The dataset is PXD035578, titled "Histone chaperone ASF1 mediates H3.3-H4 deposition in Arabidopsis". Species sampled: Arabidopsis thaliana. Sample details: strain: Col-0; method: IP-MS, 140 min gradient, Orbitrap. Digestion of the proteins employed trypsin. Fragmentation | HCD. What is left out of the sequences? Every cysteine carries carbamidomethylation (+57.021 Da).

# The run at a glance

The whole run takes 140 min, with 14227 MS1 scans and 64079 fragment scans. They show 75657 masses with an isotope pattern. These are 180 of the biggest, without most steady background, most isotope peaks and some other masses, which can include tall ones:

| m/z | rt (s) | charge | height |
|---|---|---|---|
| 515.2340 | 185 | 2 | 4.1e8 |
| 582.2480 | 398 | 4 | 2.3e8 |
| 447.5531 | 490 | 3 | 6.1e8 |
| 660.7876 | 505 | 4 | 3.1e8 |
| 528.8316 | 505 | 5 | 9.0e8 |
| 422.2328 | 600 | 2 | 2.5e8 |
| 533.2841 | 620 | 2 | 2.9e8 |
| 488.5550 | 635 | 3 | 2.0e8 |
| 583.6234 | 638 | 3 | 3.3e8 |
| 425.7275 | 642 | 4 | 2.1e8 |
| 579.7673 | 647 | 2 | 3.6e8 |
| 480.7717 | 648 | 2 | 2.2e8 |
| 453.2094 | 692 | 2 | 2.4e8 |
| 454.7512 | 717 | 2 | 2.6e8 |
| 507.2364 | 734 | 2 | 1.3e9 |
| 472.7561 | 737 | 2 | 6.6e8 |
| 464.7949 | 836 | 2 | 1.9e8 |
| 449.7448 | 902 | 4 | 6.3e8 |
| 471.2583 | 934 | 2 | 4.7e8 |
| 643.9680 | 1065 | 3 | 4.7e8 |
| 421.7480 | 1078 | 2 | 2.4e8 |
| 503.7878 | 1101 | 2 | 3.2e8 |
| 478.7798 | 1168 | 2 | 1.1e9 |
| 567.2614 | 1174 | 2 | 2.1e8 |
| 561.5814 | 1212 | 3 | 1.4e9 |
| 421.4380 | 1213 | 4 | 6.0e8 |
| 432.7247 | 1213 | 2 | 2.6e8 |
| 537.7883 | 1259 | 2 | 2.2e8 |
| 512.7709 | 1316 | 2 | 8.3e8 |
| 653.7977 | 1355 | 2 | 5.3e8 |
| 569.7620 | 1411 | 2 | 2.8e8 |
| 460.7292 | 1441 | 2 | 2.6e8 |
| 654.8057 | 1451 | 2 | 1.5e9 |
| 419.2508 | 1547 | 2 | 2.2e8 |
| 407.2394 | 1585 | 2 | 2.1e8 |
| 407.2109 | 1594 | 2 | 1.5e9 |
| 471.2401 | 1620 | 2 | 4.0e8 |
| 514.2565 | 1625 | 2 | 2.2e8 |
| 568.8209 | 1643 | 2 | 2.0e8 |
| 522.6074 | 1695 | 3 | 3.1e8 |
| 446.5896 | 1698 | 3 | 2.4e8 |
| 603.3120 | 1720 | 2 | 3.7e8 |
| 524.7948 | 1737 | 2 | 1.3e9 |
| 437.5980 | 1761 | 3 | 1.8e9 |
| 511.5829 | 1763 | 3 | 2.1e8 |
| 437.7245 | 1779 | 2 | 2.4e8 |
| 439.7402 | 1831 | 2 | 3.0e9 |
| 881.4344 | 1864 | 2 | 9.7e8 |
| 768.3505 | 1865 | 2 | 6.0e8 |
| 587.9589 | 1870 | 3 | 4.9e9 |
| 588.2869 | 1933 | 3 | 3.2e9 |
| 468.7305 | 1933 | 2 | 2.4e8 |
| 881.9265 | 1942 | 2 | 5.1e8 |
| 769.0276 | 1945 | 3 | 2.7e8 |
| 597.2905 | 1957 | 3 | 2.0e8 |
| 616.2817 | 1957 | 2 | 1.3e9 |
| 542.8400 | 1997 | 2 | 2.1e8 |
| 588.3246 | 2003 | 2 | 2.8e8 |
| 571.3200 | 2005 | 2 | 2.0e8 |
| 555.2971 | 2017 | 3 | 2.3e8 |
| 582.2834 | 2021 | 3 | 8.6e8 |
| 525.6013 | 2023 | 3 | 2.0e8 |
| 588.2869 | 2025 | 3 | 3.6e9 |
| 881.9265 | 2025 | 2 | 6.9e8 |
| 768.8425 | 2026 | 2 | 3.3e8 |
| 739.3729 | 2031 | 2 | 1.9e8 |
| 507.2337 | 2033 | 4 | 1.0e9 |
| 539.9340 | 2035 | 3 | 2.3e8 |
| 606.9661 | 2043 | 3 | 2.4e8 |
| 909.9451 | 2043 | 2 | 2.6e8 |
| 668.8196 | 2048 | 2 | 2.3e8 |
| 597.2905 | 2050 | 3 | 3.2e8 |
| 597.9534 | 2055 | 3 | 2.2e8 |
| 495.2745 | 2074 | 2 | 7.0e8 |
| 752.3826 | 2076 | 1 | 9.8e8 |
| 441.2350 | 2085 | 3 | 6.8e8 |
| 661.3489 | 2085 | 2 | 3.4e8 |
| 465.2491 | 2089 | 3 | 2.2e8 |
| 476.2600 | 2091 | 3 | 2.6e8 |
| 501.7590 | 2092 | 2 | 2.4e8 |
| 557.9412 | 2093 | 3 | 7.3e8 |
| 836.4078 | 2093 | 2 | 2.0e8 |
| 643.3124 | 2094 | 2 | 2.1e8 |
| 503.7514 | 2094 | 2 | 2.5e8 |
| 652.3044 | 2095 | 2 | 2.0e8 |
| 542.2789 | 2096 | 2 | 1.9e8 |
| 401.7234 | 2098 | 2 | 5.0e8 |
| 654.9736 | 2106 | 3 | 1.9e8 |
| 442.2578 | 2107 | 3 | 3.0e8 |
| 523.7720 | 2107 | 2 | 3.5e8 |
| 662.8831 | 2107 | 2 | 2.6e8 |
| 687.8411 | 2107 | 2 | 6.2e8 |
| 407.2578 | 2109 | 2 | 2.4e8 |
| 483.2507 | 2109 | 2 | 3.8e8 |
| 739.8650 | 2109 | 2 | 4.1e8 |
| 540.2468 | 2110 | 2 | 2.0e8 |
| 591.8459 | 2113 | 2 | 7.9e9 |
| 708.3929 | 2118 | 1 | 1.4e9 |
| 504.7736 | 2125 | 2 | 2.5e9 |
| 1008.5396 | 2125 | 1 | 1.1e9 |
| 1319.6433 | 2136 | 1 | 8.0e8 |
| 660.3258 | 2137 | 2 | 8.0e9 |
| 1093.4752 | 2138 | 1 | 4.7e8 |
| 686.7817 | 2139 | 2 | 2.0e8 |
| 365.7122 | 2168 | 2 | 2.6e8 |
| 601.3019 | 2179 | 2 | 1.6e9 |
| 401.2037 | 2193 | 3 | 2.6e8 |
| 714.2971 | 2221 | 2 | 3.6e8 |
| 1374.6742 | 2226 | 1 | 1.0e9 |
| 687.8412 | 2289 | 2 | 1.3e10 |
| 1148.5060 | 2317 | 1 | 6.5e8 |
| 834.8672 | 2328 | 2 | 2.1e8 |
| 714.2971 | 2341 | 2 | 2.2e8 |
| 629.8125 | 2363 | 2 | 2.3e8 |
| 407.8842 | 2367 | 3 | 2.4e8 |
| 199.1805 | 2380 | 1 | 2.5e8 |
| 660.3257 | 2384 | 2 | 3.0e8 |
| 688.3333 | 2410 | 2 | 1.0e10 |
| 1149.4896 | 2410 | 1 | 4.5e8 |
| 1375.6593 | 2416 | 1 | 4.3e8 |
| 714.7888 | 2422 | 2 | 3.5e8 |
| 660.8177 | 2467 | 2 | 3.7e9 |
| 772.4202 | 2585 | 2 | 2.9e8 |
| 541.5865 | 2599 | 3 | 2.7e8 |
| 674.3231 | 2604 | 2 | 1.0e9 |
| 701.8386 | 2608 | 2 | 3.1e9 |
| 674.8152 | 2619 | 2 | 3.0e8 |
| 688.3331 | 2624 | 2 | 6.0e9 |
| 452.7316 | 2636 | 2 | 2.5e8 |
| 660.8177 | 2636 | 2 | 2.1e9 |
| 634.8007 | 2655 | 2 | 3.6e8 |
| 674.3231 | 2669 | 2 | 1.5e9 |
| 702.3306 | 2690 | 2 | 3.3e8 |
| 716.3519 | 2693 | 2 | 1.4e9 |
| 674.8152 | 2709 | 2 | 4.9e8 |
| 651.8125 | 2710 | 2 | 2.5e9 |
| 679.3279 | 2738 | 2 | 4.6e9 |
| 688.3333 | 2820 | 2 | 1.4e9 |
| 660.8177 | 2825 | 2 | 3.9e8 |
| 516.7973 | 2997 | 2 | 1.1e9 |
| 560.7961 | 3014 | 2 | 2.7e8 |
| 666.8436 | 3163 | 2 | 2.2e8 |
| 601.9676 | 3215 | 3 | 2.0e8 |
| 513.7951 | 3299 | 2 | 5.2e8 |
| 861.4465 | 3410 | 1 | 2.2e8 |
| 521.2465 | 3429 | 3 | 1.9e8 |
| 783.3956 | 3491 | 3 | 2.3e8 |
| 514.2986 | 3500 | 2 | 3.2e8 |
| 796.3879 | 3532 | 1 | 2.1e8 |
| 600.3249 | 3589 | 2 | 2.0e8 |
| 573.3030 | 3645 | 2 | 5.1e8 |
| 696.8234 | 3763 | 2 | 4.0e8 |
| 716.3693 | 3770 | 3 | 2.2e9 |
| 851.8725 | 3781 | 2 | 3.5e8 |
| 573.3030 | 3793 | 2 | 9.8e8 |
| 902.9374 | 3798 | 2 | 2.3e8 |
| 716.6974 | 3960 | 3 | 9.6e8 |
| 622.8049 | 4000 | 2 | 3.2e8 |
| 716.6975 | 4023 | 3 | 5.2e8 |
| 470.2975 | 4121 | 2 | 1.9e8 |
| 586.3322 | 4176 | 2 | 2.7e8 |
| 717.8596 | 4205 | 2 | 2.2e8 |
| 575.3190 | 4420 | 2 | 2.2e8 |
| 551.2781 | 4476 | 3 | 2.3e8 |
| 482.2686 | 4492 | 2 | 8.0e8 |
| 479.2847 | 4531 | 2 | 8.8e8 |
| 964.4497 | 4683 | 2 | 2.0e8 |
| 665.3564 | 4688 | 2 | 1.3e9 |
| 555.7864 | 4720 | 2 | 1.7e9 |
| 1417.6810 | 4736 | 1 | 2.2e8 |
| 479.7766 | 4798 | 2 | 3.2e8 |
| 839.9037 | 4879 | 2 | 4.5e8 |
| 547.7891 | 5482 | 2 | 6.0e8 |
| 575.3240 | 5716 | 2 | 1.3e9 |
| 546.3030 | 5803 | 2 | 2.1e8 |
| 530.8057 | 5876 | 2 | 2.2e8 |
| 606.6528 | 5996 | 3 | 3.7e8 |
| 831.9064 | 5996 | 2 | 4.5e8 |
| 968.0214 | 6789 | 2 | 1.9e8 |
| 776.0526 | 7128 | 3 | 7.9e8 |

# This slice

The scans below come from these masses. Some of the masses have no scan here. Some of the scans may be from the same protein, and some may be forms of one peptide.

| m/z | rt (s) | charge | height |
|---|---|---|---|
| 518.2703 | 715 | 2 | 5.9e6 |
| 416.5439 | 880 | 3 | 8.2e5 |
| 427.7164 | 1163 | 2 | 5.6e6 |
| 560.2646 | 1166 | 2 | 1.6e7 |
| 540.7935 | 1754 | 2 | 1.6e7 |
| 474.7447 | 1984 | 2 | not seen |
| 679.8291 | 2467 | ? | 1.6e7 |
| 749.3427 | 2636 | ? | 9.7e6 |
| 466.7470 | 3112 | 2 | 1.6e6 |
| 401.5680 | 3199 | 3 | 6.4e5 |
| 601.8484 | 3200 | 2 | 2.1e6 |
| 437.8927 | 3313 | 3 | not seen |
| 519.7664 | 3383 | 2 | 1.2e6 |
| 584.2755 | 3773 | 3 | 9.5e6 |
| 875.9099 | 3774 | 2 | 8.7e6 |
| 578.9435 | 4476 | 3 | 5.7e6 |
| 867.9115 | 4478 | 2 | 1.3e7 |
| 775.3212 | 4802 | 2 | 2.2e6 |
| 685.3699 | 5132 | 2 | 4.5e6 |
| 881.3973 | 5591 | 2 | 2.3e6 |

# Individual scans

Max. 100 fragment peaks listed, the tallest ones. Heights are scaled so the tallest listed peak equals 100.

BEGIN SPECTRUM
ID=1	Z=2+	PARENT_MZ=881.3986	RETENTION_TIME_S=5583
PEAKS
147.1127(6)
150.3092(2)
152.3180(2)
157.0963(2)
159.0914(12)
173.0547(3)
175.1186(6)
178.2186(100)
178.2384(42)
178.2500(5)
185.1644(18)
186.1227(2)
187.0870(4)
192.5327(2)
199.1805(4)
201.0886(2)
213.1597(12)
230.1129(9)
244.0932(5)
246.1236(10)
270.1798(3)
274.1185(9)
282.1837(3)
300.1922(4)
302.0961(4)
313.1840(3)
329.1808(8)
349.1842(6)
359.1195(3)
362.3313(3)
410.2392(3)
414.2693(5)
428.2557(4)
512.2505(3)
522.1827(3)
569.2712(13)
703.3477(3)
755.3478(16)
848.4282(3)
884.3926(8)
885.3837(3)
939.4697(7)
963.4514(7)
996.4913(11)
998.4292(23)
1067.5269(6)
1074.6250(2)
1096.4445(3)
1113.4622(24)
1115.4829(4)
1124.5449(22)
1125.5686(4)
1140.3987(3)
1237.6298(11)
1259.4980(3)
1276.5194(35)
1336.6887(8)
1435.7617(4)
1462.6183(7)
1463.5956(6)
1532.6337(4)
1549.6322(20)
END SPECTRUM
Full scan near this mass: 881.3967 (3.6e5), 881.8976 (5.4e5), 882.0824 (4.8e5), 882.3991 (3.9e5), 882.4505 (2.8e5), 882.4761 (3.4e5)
Suggested sequence: LVSWYDNEWGYSSR
Certainty: firm
Explained peaks:
1276.52 y10
1113.46 y9
998.43 y8
1549.63 y12
185.16 a2
755.35 y6
569.27 y5
213.16 b2
159.09 imm. W
884.39 y7
1462.62 y11
175.12 y1
349.18 y3
300.19 b3
1532.63 y12-NH3
1259.50 y10-NH3
512.25 y4
522.18 internal YDNE
359.12 internal DNE
282.18 b3-H2O
1096.44 y9-NH3

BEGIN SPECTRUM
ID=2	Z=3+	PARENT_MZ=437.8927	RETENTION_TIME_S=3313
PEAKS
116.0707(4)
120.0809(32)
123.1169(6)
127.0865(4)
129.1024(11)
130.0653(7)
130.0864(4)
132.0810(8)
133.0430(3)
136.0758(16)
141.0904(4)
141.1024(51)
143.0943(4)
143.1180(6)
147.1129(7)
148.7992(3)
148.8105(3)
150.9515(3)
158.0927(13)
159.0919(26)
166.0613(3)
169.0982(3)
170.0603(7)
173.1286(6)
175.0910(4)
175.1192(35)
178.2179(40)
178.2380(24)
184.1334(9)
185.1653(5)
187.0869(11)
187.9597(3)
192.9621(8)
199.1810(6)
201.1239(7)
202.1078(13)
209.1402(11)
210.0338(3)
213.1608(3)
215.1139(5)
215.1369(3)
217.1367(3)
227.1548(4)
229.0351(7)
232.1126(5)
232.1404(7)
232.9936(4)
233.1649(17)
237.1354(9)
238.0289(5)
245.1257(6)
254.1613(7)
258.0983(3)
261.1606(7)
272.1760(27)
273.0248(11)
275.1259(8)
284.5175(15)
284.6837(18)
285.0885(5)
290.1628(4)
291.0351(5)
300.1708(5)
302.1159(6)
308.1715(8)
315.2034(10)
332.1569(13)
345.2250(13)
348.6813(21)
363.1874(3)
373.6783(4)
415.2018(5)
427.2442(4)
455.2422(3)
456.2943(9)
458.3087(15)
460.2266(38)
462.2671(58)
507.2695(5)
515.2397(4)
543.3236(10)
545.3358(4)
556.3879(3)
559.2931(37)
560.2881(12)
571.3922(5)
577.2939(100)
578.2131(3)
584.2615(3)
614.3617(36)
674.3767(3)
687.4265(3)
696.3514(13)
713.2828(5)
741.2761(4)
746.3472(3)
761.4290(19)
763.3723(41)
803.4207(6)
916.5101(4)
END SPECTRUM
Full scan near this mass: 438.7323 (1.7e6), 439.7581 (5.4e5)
Suggested sequence: HHMDGYLLLGR
Certainty: good
Explained peaks:
175.12 y1
136.08 imm. Y
458.31 y4
158.09 y1-NH3
345.23 y3
275.13 b2
232.14 y2
215.11 y2-NH3
713.28 a6
571.39 y5
741.28 b6
578.21 b5
Probable co-eluting peptide: IFASPLAR/2 at m/z 437.76, with b2 261.16, y4 456.29, y5 543.32, y6 614.36, y7 761.43

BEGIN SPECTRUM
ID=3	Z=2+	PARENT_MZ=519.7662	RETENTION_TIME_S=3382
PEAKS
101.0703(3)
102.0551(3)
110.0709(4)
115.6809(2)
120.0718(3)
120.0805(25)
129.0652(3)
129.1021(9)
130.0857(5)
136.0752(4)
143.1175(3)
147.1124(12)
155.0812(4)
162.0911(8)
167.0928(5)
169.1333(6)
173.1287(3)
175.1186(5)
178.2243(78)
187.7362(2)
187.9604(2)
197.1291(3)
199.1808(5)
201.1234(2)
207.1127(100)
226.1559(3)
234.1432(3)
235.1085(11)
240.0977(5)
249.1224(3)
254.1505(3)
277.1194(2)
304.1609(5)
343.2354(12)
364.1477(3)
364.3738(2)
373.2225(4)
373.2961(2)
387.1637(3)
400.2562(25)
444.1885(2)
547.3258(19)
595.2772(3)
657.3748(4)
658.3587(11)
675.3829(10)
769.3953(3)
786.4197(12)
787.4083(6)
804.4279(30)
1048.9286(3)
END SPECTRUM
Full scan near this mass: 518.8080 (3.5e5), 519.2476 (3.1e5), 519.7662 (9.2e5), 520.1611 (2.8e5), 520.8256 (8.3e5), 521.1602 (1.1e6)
Suggested sequence: SFEQFGPVK
Certainty: firm
Explained peaks:
207.11 a2
804.43 y7
120.08 imm. F
400.26 y4
547.33 y5
343.24 y3
786.42 y7-H2O
147.11 y1
658.36 y6-NH3
235.11 b2
675.38 y6
129.10 y1-H2O
169.13 internal PV-CO
130.09 y1-NH3
155.08 internal GP
364.15 b3
249.12 internal FE-CO
102.06 imm. E
101.07 imm. Q
197.13 internal PV
254.15 internal GPV
277.12 internal FE

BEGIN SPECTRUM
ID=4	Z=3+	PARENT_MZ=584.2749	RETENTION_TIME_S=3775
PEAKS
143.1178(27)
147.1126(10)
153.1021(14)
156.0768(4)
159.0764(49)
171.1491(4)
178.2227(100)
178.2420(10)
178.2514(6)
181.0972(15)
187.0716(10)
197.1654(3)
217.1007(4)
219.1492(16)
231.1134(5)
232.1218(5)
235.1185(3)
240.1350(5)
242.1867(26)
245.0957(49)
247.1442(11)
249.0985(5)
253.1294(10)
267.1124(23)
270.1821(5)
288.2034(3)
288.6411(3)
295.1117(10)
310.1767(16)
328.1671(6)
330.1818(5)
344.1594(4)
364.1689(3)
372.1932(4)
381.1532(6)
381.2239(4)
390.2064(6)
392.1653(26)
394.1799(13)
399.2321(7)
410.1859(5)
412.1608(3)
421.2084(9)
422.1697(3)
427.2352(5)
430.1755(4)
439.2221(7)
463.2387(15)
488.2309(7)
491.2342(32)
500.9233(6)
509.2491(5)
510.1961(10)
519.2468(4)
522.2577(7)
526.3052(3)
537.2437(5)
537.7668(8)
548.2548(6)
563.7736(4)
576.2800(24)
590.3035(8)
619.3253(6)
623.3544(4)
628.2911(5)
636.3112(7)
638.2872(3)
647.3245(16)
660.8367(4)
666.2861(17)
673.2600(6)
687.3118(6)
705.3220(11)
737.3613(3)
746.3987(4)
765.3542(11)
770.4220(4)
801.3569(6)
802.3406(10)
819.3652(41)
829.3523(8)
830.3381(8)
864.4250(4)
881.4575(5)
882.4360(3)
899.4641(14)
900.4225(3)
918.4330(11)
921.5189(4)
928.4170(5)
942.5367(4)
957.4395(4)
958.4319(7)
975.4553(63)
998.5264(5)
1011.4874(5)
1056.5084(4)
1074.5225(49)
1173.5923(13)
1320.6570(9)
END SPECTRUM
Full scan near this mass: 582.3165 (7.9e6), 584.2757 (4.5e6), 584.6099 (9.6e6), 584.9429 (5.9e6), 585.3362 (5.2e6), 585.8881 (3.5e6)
Suggested sequence: DAPM[+15.9949]FVVGVNEHEYK
Certainty: firm
Explained peaks:
975.46 y8
1074.52 y9
159.08 a2
819.37 y6
491.23 internal PM[+15.9949]FV
392.17 internal PM[+15.9949]F
576.28 y4
310.18 y2
647.32 internal PM[+15.9949]FVVG
394.18 internal M[+15.9949]FV
1173.59 y10
705.32 y5
918.43 y7
802.34 y6-NH3
510.20 internal NEHE
187.07 b2
147.11 y1
421.21 y3-H2O
1320.66 y11
537.77 y9^2+
590.30 internal PM[+15.9949]FVV
488.23 y8^2+
439.22 y3
522.26 y13^3+
958.43 y8-NH3
381.15 internal NEH
687.31 y5-H2O
801.36 y6-H2O
410.19 y6^2+
660.84 y11^2+
957.44 y8-H2O
430.18 internal HEY
1056.51 y9-H2O
344.16 y5-H2O^2+
288.64 y4^2+
900.42 y7-H2O
412.16 internal HEY-H2O

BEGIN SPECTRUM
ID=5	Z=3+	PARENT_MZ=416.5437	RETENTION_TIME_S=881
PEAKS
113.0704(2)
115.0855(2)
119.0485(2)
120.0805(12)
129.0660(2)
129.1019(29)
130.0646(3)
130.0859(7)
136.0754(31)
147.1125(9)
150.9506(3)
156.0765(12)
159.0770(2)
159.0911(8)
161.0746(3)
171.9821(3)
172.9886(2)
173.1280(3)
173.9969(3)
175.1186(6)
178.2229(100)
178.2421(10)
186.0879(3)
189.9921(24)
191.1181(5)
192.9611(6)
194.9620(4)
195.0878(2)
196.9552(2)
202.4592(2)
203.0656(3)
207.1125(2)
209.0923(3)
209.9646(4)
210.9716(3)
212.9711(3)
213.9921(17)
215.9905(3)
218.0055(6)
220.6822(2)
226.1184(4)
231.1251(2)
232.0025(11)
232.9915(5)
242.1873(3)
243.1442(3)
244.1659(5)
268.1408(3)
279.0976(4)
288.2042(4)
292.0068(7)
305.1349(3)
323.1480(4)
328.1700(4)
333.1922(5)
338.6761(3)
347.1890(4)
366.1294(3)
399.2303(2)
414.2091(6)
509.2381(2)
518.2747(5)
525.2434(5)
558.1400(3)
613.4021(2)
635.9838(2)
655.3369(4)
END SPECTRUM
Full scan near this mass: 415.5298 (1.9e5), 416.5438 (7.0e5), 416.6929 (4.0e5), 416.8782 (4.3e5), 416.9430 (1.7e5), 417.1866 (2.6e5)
Suggested sequence: KYDSVHGQWK
Certainty: fair
Explained peaks:
136.08 imm. Y
129.10 y1-H2O
147.11 y1
159.09 imm. W
130.09 y1-NH3
518.27 y4
333.19 y2
655.34 y5
328.17 y5^2+
231.13 y3^2+

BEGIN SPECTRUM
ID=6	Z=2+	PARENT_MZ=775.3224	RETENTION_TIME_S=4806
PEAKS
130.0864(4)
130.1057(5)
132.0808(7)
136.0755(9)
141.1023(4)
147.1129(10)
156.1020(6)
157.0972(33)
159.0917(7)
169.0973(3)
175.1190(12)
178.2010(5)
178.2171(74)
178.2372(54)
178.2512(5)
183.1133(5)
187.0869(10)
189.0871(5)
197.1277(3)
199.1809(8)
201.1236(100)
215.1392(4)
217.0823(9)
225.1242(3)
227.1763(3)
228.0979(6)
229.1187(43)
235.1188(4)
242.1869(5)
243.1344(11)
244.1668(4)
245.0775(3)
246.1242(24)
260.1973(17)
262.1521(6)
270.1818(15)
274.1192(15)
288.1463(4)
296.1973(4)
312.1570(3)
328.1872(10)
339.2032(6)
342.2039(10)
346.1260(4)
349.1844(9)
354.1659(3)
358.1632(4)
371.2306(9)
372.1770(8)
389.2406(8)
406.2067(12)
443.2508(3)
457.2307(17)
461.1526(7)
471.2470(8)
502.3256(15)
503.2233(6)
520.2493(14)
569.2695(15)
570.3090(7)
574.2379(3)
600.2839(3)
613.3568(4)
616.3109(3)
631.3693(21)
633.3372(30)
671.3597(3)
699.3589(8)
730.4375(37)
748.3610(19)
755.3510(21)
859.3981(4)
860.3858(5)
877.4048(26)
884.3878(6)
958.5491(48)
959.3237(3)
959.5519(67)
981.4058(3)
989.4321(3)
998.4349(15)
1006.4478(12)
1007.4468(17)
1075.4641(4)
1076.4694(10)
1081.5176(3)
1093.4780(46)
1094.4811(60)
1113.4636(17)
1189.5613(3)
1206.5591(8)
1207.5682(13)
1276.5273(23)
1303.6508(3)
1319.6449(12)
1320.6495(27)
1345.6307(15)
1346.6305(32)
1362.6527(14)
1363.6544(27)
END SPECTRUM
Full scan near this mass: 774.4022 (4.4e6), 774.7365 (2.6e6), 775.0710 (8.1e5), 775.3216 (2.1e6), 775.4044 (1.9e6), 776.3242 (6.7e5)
Compared with scan 1, this peptide measures about 212.15 Da lighter. The peaks in common include scan 1's y1, y3, y5, y6, y7, y8, y9 and y10.
Suggested sequence: SWYDNEWGYSSR
Certainty: good
Explained peaks:
246.12 a2
1276.53 y10
755.35 y6
1113.46 y9
998.43 y8
274.12 b2
569.27 y5
175.12 y1
349.18 y3
136.08 imm. Y
159.09 imm. W
884.39 y7
262.15 y2
981.41 y8-NH3

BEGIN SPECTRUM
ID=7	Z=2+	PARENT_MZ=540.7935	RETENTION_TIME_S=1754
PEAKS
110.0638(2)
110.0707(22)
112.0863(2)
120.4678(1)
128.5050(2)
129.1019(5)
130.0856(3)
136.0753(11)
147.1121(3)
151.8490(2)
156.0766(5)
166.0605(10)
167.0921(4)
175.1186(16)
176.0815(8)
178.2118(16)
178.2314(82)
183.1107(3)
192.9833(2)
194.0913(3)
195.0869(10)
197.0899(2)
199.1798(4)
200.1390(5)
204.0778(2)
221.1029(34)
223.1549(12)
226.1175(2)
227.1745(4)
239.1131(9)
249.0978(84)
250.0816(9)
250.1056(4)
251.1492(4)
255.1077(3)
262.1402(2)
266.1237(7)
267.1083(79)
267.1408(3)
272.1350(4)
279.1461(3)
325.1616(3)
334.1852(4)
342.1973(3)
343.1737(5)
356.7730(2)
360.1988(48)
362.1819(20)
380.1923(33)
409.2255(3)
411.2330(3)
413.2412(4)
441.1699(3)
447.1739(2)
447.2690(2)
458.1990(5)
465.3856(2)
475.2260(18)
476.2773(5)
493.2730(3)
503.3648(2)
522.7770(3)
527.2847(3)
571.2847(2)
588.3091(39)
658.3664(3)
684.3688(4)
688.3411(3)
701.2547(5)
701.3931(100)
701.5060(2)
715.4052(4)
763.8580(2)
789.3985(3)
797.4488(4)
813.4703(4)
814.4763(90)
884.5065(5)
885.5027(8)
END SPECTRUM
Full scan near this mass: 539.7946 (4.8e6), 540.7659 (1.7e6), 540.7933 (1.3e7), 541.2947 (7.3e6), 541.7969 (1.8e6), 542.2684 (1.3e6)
Suggested sequence: EHILLDANR
Certainty: firm
Explained peaks:
701.39 y6
814.48 y7
249.10 b2-H2O
267.11 b2
360.20 y3
588.31 y5
380.19 b3
110.07 imm. H
362.18 b3-H2O
475.23 y4
175.12 y1
223.15 internal HI-CO
239.11 a2
458.20 y4-NH3
343.17 y3-NH3
251.15 internal HI
684.37 y6-NH3
413.24 internal LLDA
227.17 internal IL
272.14 y2-NH3
199.18 internal IL-CO
797.45 y7-NH3
493.27 b4
342.20 y6-H2O^2+
571.28 y5-NH3
112.09 imm. R-NH3

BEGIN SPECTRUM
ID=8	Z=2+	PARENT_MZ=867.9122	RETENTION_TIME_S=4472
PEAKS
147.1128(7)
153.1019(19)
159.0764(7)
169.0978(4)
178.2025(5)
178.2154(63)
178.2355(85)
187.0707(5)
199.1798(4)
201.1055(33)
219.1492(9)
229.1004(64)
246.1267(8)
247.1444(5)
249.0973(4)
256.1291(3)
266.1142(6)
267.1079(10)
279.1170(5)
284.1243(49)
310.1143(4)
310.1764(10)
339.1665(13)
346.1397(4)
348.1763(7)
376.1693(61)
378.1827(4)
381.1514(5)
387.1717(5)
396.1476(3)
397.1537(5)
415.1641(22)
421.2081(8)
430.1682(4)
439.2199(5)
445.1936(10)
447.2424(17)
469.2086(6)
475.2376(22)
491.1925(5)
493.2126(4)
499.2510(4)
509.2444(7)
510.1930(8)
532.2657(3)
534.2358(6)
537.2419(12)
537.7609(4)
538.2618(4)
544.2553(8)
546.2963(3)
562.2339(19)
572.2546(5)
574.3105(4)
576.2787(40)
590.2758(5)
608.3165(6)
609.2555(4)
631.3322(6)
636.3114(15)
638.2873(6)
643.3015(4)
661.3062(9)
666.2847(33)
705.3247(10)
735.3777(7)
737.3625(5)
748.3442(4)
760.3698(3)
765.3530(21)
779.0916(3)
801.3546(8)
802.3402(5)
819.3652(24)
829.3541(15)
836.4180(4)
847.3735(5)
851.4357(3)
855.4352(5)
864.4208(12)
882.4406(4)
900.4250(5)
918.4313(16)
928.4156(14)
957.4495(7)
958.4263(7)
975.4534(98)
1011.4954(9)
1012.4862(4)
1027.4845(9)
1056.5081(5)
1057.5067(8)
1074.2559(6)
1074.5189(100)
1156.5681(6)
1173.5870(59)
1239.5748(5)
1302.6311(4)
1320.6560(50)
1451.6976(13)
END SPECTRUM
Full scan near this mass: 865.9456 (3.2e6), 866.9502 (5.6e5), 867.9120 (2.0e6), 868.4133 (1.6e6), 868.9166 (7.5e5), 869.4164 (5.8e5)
Relative to scan 4, this peptide measures about 15.99 Da lighter. The peaks in common include scan 4's y5, y6, y7, y8, y9, y9^2+, y10 and y11.
Suggested sequence: DAPMFVVGVNEHEYK
Certainty: firm
Explained peaks:
1074.52 y9
975.45 y8
229.10 internal PM
376.17 internal PMF
1173.59 y10
1320.66 y11
284.12 b3
576.28 y4
201.11 internal PM-CO
819.37 y6
475.24 internal PMFV
415.16 b4
562.23 b5
918.43 y7
1451.70 y12
267.11 internal EH
705.32 y5
310.18 y2
661.31 b6
219.15 internal FV-CO
801.35 y6-H2O
1057.51 y9-NH3
510.19 internal NEHE
421.21 y3-H2O
147.11 y1
957.45 y8-H2O
958.43 y8-NH3
159.08 a2
1156.57 y10-NH3
534.24 a5
266.11 b3-H2O
247.14 internal FV
381.15 internal NEH
900.43 y7-H2O
397.15 b4-H2O
439.22 y3
1056.51 y9-H2O
187.07 b2
802.34 y6-NH3
387.17 a4
279.12 internal MF
1012.49 b10-H2O
378.18 internal MFV
169.10 internal AP
538.26 y9^2+ iso1
249.10 internal EH-H2O
537.76 y9^2+
760.37 b7
256.13 a3

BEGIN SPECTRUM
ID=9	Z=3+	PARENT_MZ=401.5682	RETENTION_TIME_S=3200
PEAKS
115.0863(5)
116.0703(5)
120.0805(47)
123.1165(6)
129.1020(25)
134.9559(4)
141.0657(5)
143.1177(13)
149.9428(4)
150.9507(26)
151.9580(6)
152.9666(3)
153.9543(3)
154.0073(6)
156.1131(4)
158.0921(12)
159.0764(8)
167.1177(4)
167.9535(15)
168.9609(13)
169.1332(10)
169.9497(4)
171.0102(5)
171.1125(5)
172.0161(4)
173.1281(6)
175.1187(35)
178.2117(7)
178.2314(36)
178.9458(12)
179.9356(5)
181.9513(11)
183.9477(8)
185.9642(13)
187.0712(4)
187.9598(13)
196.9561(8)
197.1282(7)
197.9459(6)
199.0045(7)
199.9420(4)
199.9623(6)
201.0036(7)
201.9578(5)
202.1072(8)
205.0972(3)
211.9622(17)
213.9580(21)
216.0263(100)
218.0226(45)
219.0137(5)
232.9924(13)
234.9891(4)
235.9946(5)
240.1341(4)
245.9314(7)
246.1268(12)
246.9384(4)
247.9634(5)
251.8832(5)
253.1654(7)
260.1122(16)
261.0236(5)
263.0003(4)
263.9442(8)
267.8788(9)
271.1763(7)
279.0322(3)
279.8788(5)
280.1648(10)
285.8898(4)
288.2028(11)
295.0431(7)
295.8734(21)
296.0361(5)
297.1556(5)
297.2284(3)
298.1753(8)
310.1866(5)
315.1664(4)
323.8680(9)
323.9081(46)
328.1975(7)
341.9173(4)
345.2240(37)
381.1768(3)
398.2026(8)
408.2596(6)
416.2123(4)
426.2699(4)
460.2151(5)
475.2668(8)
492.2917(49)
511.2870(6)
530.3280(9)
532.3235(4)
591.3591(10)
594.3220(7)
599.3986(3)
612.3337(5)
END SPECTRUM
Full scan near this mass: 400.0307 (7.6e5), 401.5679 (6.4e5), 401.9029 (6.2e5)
Suggested sequence: GEKPVTVFGIR
Certainty: firm
Explained peaks:
492.29 y4
120.08 imm. F
345.22 y3
175.12 y1
158.09 y1-NH3
288.20 y2
591.36 y5
280.16 internal PVT-H2O
475.27 y4-NH3
159.08 a2
298.18 internal PVT
328.20 y3-NH3
594.32 b6-H2O
271.18 y2-NH3
511.29 b5
297.16 b3-H2O
612.33 b6
426.27 internal KPVT
315.17 b3
187.07 b2

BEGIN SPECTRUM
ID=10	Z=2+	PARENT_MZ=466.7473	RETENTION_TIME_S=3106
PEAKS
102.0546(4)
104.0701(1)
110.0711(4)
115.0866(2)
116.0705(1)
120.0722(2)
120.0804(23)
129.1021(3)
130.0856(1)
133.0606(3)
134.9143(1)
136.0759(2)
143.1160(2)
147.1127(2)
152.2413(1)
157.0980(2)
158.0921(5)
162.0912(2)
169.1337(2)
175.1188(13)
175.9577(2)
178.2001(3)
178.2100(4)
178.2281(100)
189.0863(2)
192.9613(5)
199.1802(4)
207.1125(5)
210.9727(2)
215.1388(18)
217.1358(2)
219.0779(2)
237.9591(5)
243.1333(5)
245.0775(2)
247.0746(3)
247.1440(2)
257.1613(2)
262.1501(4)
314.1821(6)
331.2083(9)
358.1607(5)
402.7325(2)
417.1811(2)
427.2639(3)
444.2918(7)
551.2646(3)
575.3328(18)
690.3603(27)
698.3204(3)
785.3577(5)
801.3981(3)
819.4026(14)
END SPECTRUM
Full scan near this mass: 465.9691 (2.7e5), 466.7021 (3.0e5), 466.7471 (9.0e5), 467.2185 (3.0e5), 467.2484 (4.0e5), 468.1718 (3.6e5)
Suggested sequence: LEDMIGVR
Certainty: firm
Explained peaks:
690.36 y6
575.33 y5
215.14 a2
819.40 y7
175.12 y1
331.21 y3
444.29 y4
314.18 y3-NH3
358.16 b3
243.13 b2
158.09 y1-NH3
102.05 imm. E
801.40 y7-H2O
427.26 y4-NH3
417.18 internal DMIG
257.16 y2-NH3

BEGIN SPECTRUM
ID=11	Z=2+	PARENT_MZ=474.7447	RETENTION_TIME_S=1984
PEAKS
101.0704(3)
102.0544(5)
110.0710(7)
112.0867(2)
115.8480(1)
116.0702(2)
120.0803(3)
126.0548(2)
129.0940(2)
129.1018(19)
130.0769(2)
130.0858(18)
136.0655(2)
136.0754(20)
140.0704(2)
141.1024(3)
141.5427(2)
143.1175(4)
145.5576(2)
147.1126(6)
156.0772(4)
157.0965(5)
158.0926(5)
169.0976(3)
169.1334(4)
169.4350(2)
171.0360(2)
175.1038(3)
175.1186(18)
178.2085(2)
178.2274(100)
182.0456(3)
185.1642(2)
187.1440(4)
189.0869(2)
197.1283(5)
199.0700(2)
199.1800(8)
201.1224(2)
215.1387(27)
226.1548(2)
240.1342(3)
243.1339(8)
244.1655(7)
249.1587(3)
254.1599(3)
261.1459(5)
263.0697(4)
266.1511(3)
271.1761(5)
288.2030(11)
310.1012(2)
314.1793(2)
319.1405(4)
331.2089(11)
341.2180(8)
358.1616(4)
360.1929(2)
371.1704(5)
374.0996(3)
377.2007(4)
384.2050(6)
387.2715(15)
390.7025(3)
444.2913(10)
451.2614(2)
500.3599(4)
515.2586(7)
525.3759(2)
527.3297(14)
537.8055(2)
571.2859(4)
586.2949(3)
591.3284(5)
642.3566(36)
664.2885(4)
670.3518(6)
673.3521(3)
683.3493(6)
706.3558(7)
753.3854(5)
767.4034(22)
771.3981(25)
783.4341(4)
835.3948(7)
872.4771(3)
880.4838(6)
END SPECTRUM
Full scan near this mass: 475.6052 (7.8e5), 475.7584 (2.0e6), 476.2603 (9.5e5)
Compared with scan 10, the neutral mass is about 15.99 Da heavier. Recurring here: that scan's b2, b3, y1, y3 and y4. Shifted by that mass: that scan's y5 to 591.33, y6 to 706.36, y7 to 835.39.
Suggested sequence: LEDM[+15.9949]IGVR
Certainty: firm
Explained peaks:
642.36 y6-CH4SO
215.14 a2
771.40 y7-CH4SO
175.12 y1
527.33 y5-CH4SO
331.21 y3
444.29 y4
243.13 b2
706.36 y6
835.39 y7
591.33 y5
102.05 imm. E
158.09 y1-NH3
358.16 b3
314.18 y3-NH3
112.09 imm. R-NH3

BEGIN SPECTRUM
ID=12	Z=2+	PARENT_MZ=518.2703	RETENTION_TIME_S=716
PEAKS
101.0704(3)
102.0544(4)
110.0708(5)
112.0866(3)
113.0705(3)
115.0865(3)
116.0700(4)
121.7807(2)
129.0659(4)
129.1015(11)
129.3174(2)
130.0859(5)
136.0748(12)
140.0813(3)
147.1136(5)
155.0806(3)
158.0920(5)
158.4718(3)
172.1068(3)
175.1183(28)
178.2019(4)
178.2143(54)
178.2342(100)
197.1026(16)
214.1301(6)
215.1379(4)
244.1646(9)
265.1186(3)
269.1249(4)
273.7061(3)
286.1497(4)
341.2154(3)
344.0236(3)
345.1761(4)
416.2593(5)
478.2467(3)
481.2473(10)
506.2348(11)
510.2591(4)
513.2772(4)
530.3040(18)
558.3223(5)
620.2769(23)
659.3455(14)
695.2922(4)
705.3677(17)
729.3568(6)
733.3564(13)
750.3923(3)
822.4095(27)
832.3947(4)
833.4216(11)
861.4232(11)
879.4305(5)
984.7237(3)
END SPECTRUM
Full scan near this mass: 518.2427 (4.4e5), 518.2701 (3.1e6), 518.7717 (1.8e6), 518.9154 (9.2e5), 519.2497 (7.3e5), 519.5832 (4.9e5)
Suggested sequence: GRYENLQR
Certainty: firm
Explained peaks:
175.12 y1
822.41 y6
620.28 b5
530.30 y4
705.37 a6
197.10 b2-NH3
659.35 y5
733.36 b6
136.07 imm. Y
861.42 b7
506.23 b4
833.42 a7
481.25 y7-NH3^2+
214.13 b2
158.09 y1-NH3
416.26 y3
286.15 y2-NH3
102.05 imm. E
513.28 y4-NH3
101.07 imm. Q
112.09 imm. R-NH3

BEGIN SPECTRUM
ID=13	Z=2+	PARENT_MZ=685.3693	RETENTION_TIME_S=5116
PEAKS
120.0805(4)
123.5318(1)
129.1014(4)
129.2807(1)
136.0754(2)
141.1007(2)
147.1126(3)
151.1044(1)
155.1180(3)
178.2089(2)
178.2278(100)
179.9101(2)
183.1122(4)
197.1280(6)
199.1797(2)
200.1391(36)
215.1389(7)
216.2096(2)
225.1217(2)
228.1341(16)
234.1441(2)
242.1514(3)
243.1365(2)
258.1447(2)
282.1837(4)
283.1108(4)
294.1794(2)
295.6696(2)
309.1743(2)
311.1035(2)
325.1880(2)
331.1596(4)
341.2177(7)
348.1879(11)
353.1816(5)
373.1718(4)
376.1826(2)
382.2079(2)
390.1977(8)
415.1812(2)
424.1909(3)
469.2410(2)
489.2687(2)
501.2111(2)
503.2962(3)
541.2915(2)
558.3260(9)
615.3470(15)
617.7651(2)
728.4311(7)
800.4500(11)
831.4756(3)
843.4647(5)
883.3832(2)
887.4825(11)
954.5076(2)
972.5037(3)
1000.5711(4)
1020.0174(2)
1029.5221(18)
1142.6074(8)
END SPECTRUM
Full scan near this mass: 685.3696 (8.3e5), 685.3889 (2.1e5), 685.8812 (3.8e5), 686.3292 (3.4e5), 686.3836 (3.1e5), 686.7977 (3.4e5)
Suggested sequence: NLLGEDLGPLNSK
Certainty: firm
Explained peaks:
200.14 a2
1029.52 y10
228.13 b2
615.35 y6
348.19 y3
558.33 y5
1142.61 y11
341.22 b3
728.43 y7
843.46 y8
129.10 y1-H2O
331.16 y3-NH3
147.11 y1
972.50 y9
415.18 internal LGED
382.21 internal GPLN
234.14 y2
325.19 internal PLN

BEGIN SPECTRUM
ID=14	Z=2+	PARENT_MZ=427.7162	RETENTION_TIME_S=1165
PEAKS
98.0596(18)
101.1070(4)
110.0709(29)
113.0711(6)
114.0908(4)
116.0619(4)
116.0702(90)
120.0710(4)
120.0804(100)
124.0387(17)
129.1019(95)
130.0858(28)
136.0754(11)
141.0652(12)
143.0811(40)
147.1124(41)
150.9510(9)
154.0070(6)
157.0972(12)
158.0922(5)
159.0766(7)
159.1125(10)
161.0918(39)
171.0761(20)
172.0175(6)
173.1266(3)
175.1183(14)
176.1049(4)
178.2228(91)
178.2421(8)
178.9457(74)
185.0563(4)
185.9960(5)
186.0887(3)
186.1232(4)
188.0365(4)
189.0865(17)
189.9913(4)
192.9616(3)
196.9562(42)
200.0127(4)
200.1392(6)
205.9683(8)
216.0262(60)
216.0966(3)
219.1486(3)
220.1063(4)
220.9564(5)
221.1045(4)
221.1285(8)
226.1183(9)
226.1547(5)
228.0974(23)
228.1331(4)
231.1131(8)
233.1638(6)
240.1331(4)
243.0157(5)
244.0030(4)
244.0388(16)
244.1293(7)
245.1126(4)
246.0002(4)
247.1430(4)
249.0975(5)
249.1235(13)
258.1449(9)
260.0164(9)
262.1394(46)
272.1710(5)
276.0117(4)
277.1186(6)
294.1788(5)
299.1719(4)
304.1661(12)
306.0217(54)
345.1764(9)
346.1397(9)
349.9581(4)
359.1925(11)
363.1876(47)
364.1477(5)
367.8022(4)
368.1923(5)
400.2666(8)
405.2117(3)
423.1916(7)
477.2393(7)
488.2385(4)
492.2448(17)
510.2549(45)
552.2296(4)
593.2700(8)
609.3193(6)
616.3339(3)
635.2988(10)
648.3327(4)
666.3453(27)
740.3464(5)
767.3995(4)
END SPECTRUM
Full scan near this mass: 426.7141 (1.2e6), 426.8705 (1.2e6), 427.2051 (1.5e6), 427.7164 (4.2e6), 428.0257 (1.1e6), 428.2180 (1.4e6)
Suggested sequence: STGVFTDK
Certainty: firm
Explained peaks:
120.08 imm. F
129.10 y1-H2O
363.19 y3
262.14 y2
510.25 y4
147.11 y1
161.09 a2
130.09 y1-NH3
666.35 y6
228.10 b3-H2O
171.08 b2-H2O
189.09 b2
492.24 b5
304.17 internal GVF
258.14 internal TGV
346.14 internal FTD-H2O
345.18 b4
244.13 y2-H2O
609.32 y5
364.15 internal FTD
648.33 y6-H2O
101.11 imm. K
245.11 y2-NH3
240.13 internal TGV-H2O
767.40 y7
405.21 internal TGVF

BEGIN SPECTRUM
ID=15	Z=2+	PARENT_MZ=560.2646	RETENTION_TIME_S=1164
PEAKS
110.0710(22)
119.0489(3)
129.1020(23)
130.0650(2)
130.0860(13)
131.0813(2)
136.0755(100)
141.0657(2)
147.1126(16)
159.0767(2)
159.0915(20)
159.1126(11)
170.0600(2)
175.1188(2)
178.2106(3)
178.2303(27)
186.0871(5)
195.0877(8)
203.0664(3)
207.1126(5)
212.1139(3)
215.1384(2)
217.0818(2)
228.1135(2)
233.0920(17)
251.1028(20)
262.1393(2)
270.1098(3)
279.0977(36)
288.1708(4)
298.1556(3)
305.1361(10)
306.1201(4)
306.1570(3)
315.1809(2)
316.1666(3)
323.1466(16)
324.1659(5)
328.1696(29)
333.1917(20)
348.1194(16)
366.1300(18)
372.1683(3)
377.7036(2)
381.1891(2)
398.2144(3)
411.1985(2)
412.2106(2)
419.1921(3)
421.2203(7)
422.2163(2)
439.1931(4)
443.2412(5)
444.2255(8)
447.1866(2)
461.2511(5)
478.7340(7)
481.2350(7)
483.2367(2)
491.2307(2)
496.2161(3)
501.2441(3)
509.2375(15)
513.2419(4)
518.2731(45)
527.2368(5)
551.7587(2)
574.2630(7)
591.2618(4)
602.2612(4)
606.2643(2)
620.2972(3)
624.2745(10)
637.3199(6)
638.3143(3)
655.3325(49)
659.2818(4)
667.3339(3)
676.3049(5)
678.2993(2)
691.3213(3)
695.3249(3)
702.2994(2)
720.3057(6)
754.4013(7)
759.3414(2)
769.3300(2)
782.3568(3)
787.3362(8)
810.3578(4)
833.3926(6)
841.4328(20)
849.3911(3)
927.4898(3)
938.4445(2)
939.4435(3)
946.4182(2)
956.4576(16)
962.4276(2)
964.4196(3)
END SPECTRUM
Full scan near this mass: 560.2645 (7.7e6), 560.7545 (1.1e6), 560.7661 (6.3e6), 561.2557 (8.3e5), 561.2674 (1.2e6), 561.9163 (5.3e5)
Suggested sequence: YDSVHGQWK
Certainty: firm
Explained peaks:
136.08 imm. Y
655.33 y5
518.27 y4
279.10 b2
328.17 y5^2+
129.10 y1-H2O
110.07 imm. H
251.10 a2
841.43 y7
333.19 y2
159.09 imm. W
366.13 b3
348.12 b3-H2O
147.11 y1
323.15 internal HGQ
956.46 y8
130.09 y1-NH3
444.23 y3-NH3
787.34 b7
195.09 internal HG
421.22 y7^2+
754.40 y6
574.26 a5
478.73 y8^2+
186.09 internal GQ
443.24 y3-H2O
324.17 internal SVH
461.25 y3
659.28 b6
602.26 b5
439.19 internal DSVH
306.16 internal SVH-H2O
316.17 y2-NH3
372.17 internal GQW
203.07 internal DS
501.24 y4-NH3
759.34 a7
422.22 internal VHGQ
377.70 y6^2+
769.33 b7-H2O
381.19 internal SVHG
938.44 y8-H2O
447.19 b4-H2O
412.21 y7-H2O^2+
315.18 y2-H2O

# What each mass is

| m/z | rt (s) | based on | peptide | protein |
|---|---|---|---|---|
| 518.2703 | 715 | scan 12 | GRYENLQR | SEP2 (or a close relative) |
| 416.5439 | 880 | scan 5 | KYDSVHGQWK (uncertain) | GAPC2 (or a close relative), if the peptide is right |
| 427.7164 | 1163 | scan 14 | STGVFTDK | GAPC2 (or a close relative) |
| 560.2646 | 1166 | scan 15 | YDSVHGQWK | GAPC2 (or a close relative) |
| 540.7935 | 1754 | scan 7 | EHILLDANR | SEP2 |
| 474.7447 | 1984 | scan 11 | LEDM[+15.9949]IGVR | SEP2 |
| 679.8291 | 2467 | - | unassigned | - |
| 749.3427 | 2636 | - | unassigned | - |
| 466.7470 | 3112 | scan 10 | LEDMIGVR | SEP2 |
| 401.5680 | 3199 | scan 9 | GEKPVTVFGIR | GAPC2 (or a close relative) |
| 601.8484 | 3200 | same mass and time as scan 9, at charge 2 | GEKPVTVFGIR | GAPC2 (or a close relative) |
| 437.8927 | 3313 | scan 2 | HHMDGYLLLGR | SCL33 |
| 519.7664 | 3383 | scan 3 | SFEQFGPVK | SCL33 |
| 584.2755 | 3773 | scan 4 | DAPM[+15.9949]FVVGVNEHEYK | GAPC2 (or a close relative) |
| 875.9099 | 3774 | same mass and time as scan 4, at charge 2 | DAPM[+15.9949]FVVGVNEHEYK | GAPC2 (or a close relative) |
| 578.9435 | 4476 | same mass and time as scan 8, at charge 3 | DAPMFVVGVNEHEYK | GAPC2 (or a close relative) |
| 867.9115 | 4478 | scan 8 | DAPMFVVGVNEHEYK | GAPC2 (or a close relative) |
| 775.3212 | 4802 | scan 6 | SWYDNEWGYSSR | GAPC2 (or a close relative) |
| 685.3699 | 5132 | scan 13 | NLLGEDLGPLNSK | SEP2 (or a close relative) |
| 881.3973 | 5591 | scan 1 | LVSWYDNEWGYSSR | GAPC2 (or a close relative) |

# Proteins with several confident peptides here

- Scans 1, 4, 6, 8, 9, 14 and 15: 6 peptides of Glyceraldehyde-3-phosphate dehydrogenase GAPC2, cytosolic (GAPC2, Q9FX54). These scans cover residues 51-59, 74-84, 102-109, 131-145 and 314-327 of its 338 residues. Each could also come from a close relative. Scan 5 may belong here too.
- Scans 2 and 3: 2 peptides of Serine/arginine-rich SC35-like splicing factor SCL33 (SCL33, Q9SEU4). These scans cover residues 55-63 and 95-105 of its 287 residues.
- Scans 7, 10, 11, 12 and 13: 4 peptides of Developmental protein SEPALLATA 2 (SEP2, P29384). These scans cover residues 100-107, 111-123, 158-166 and 172-179 of its 250 residues. 2 of the peptides could also come from a close relative.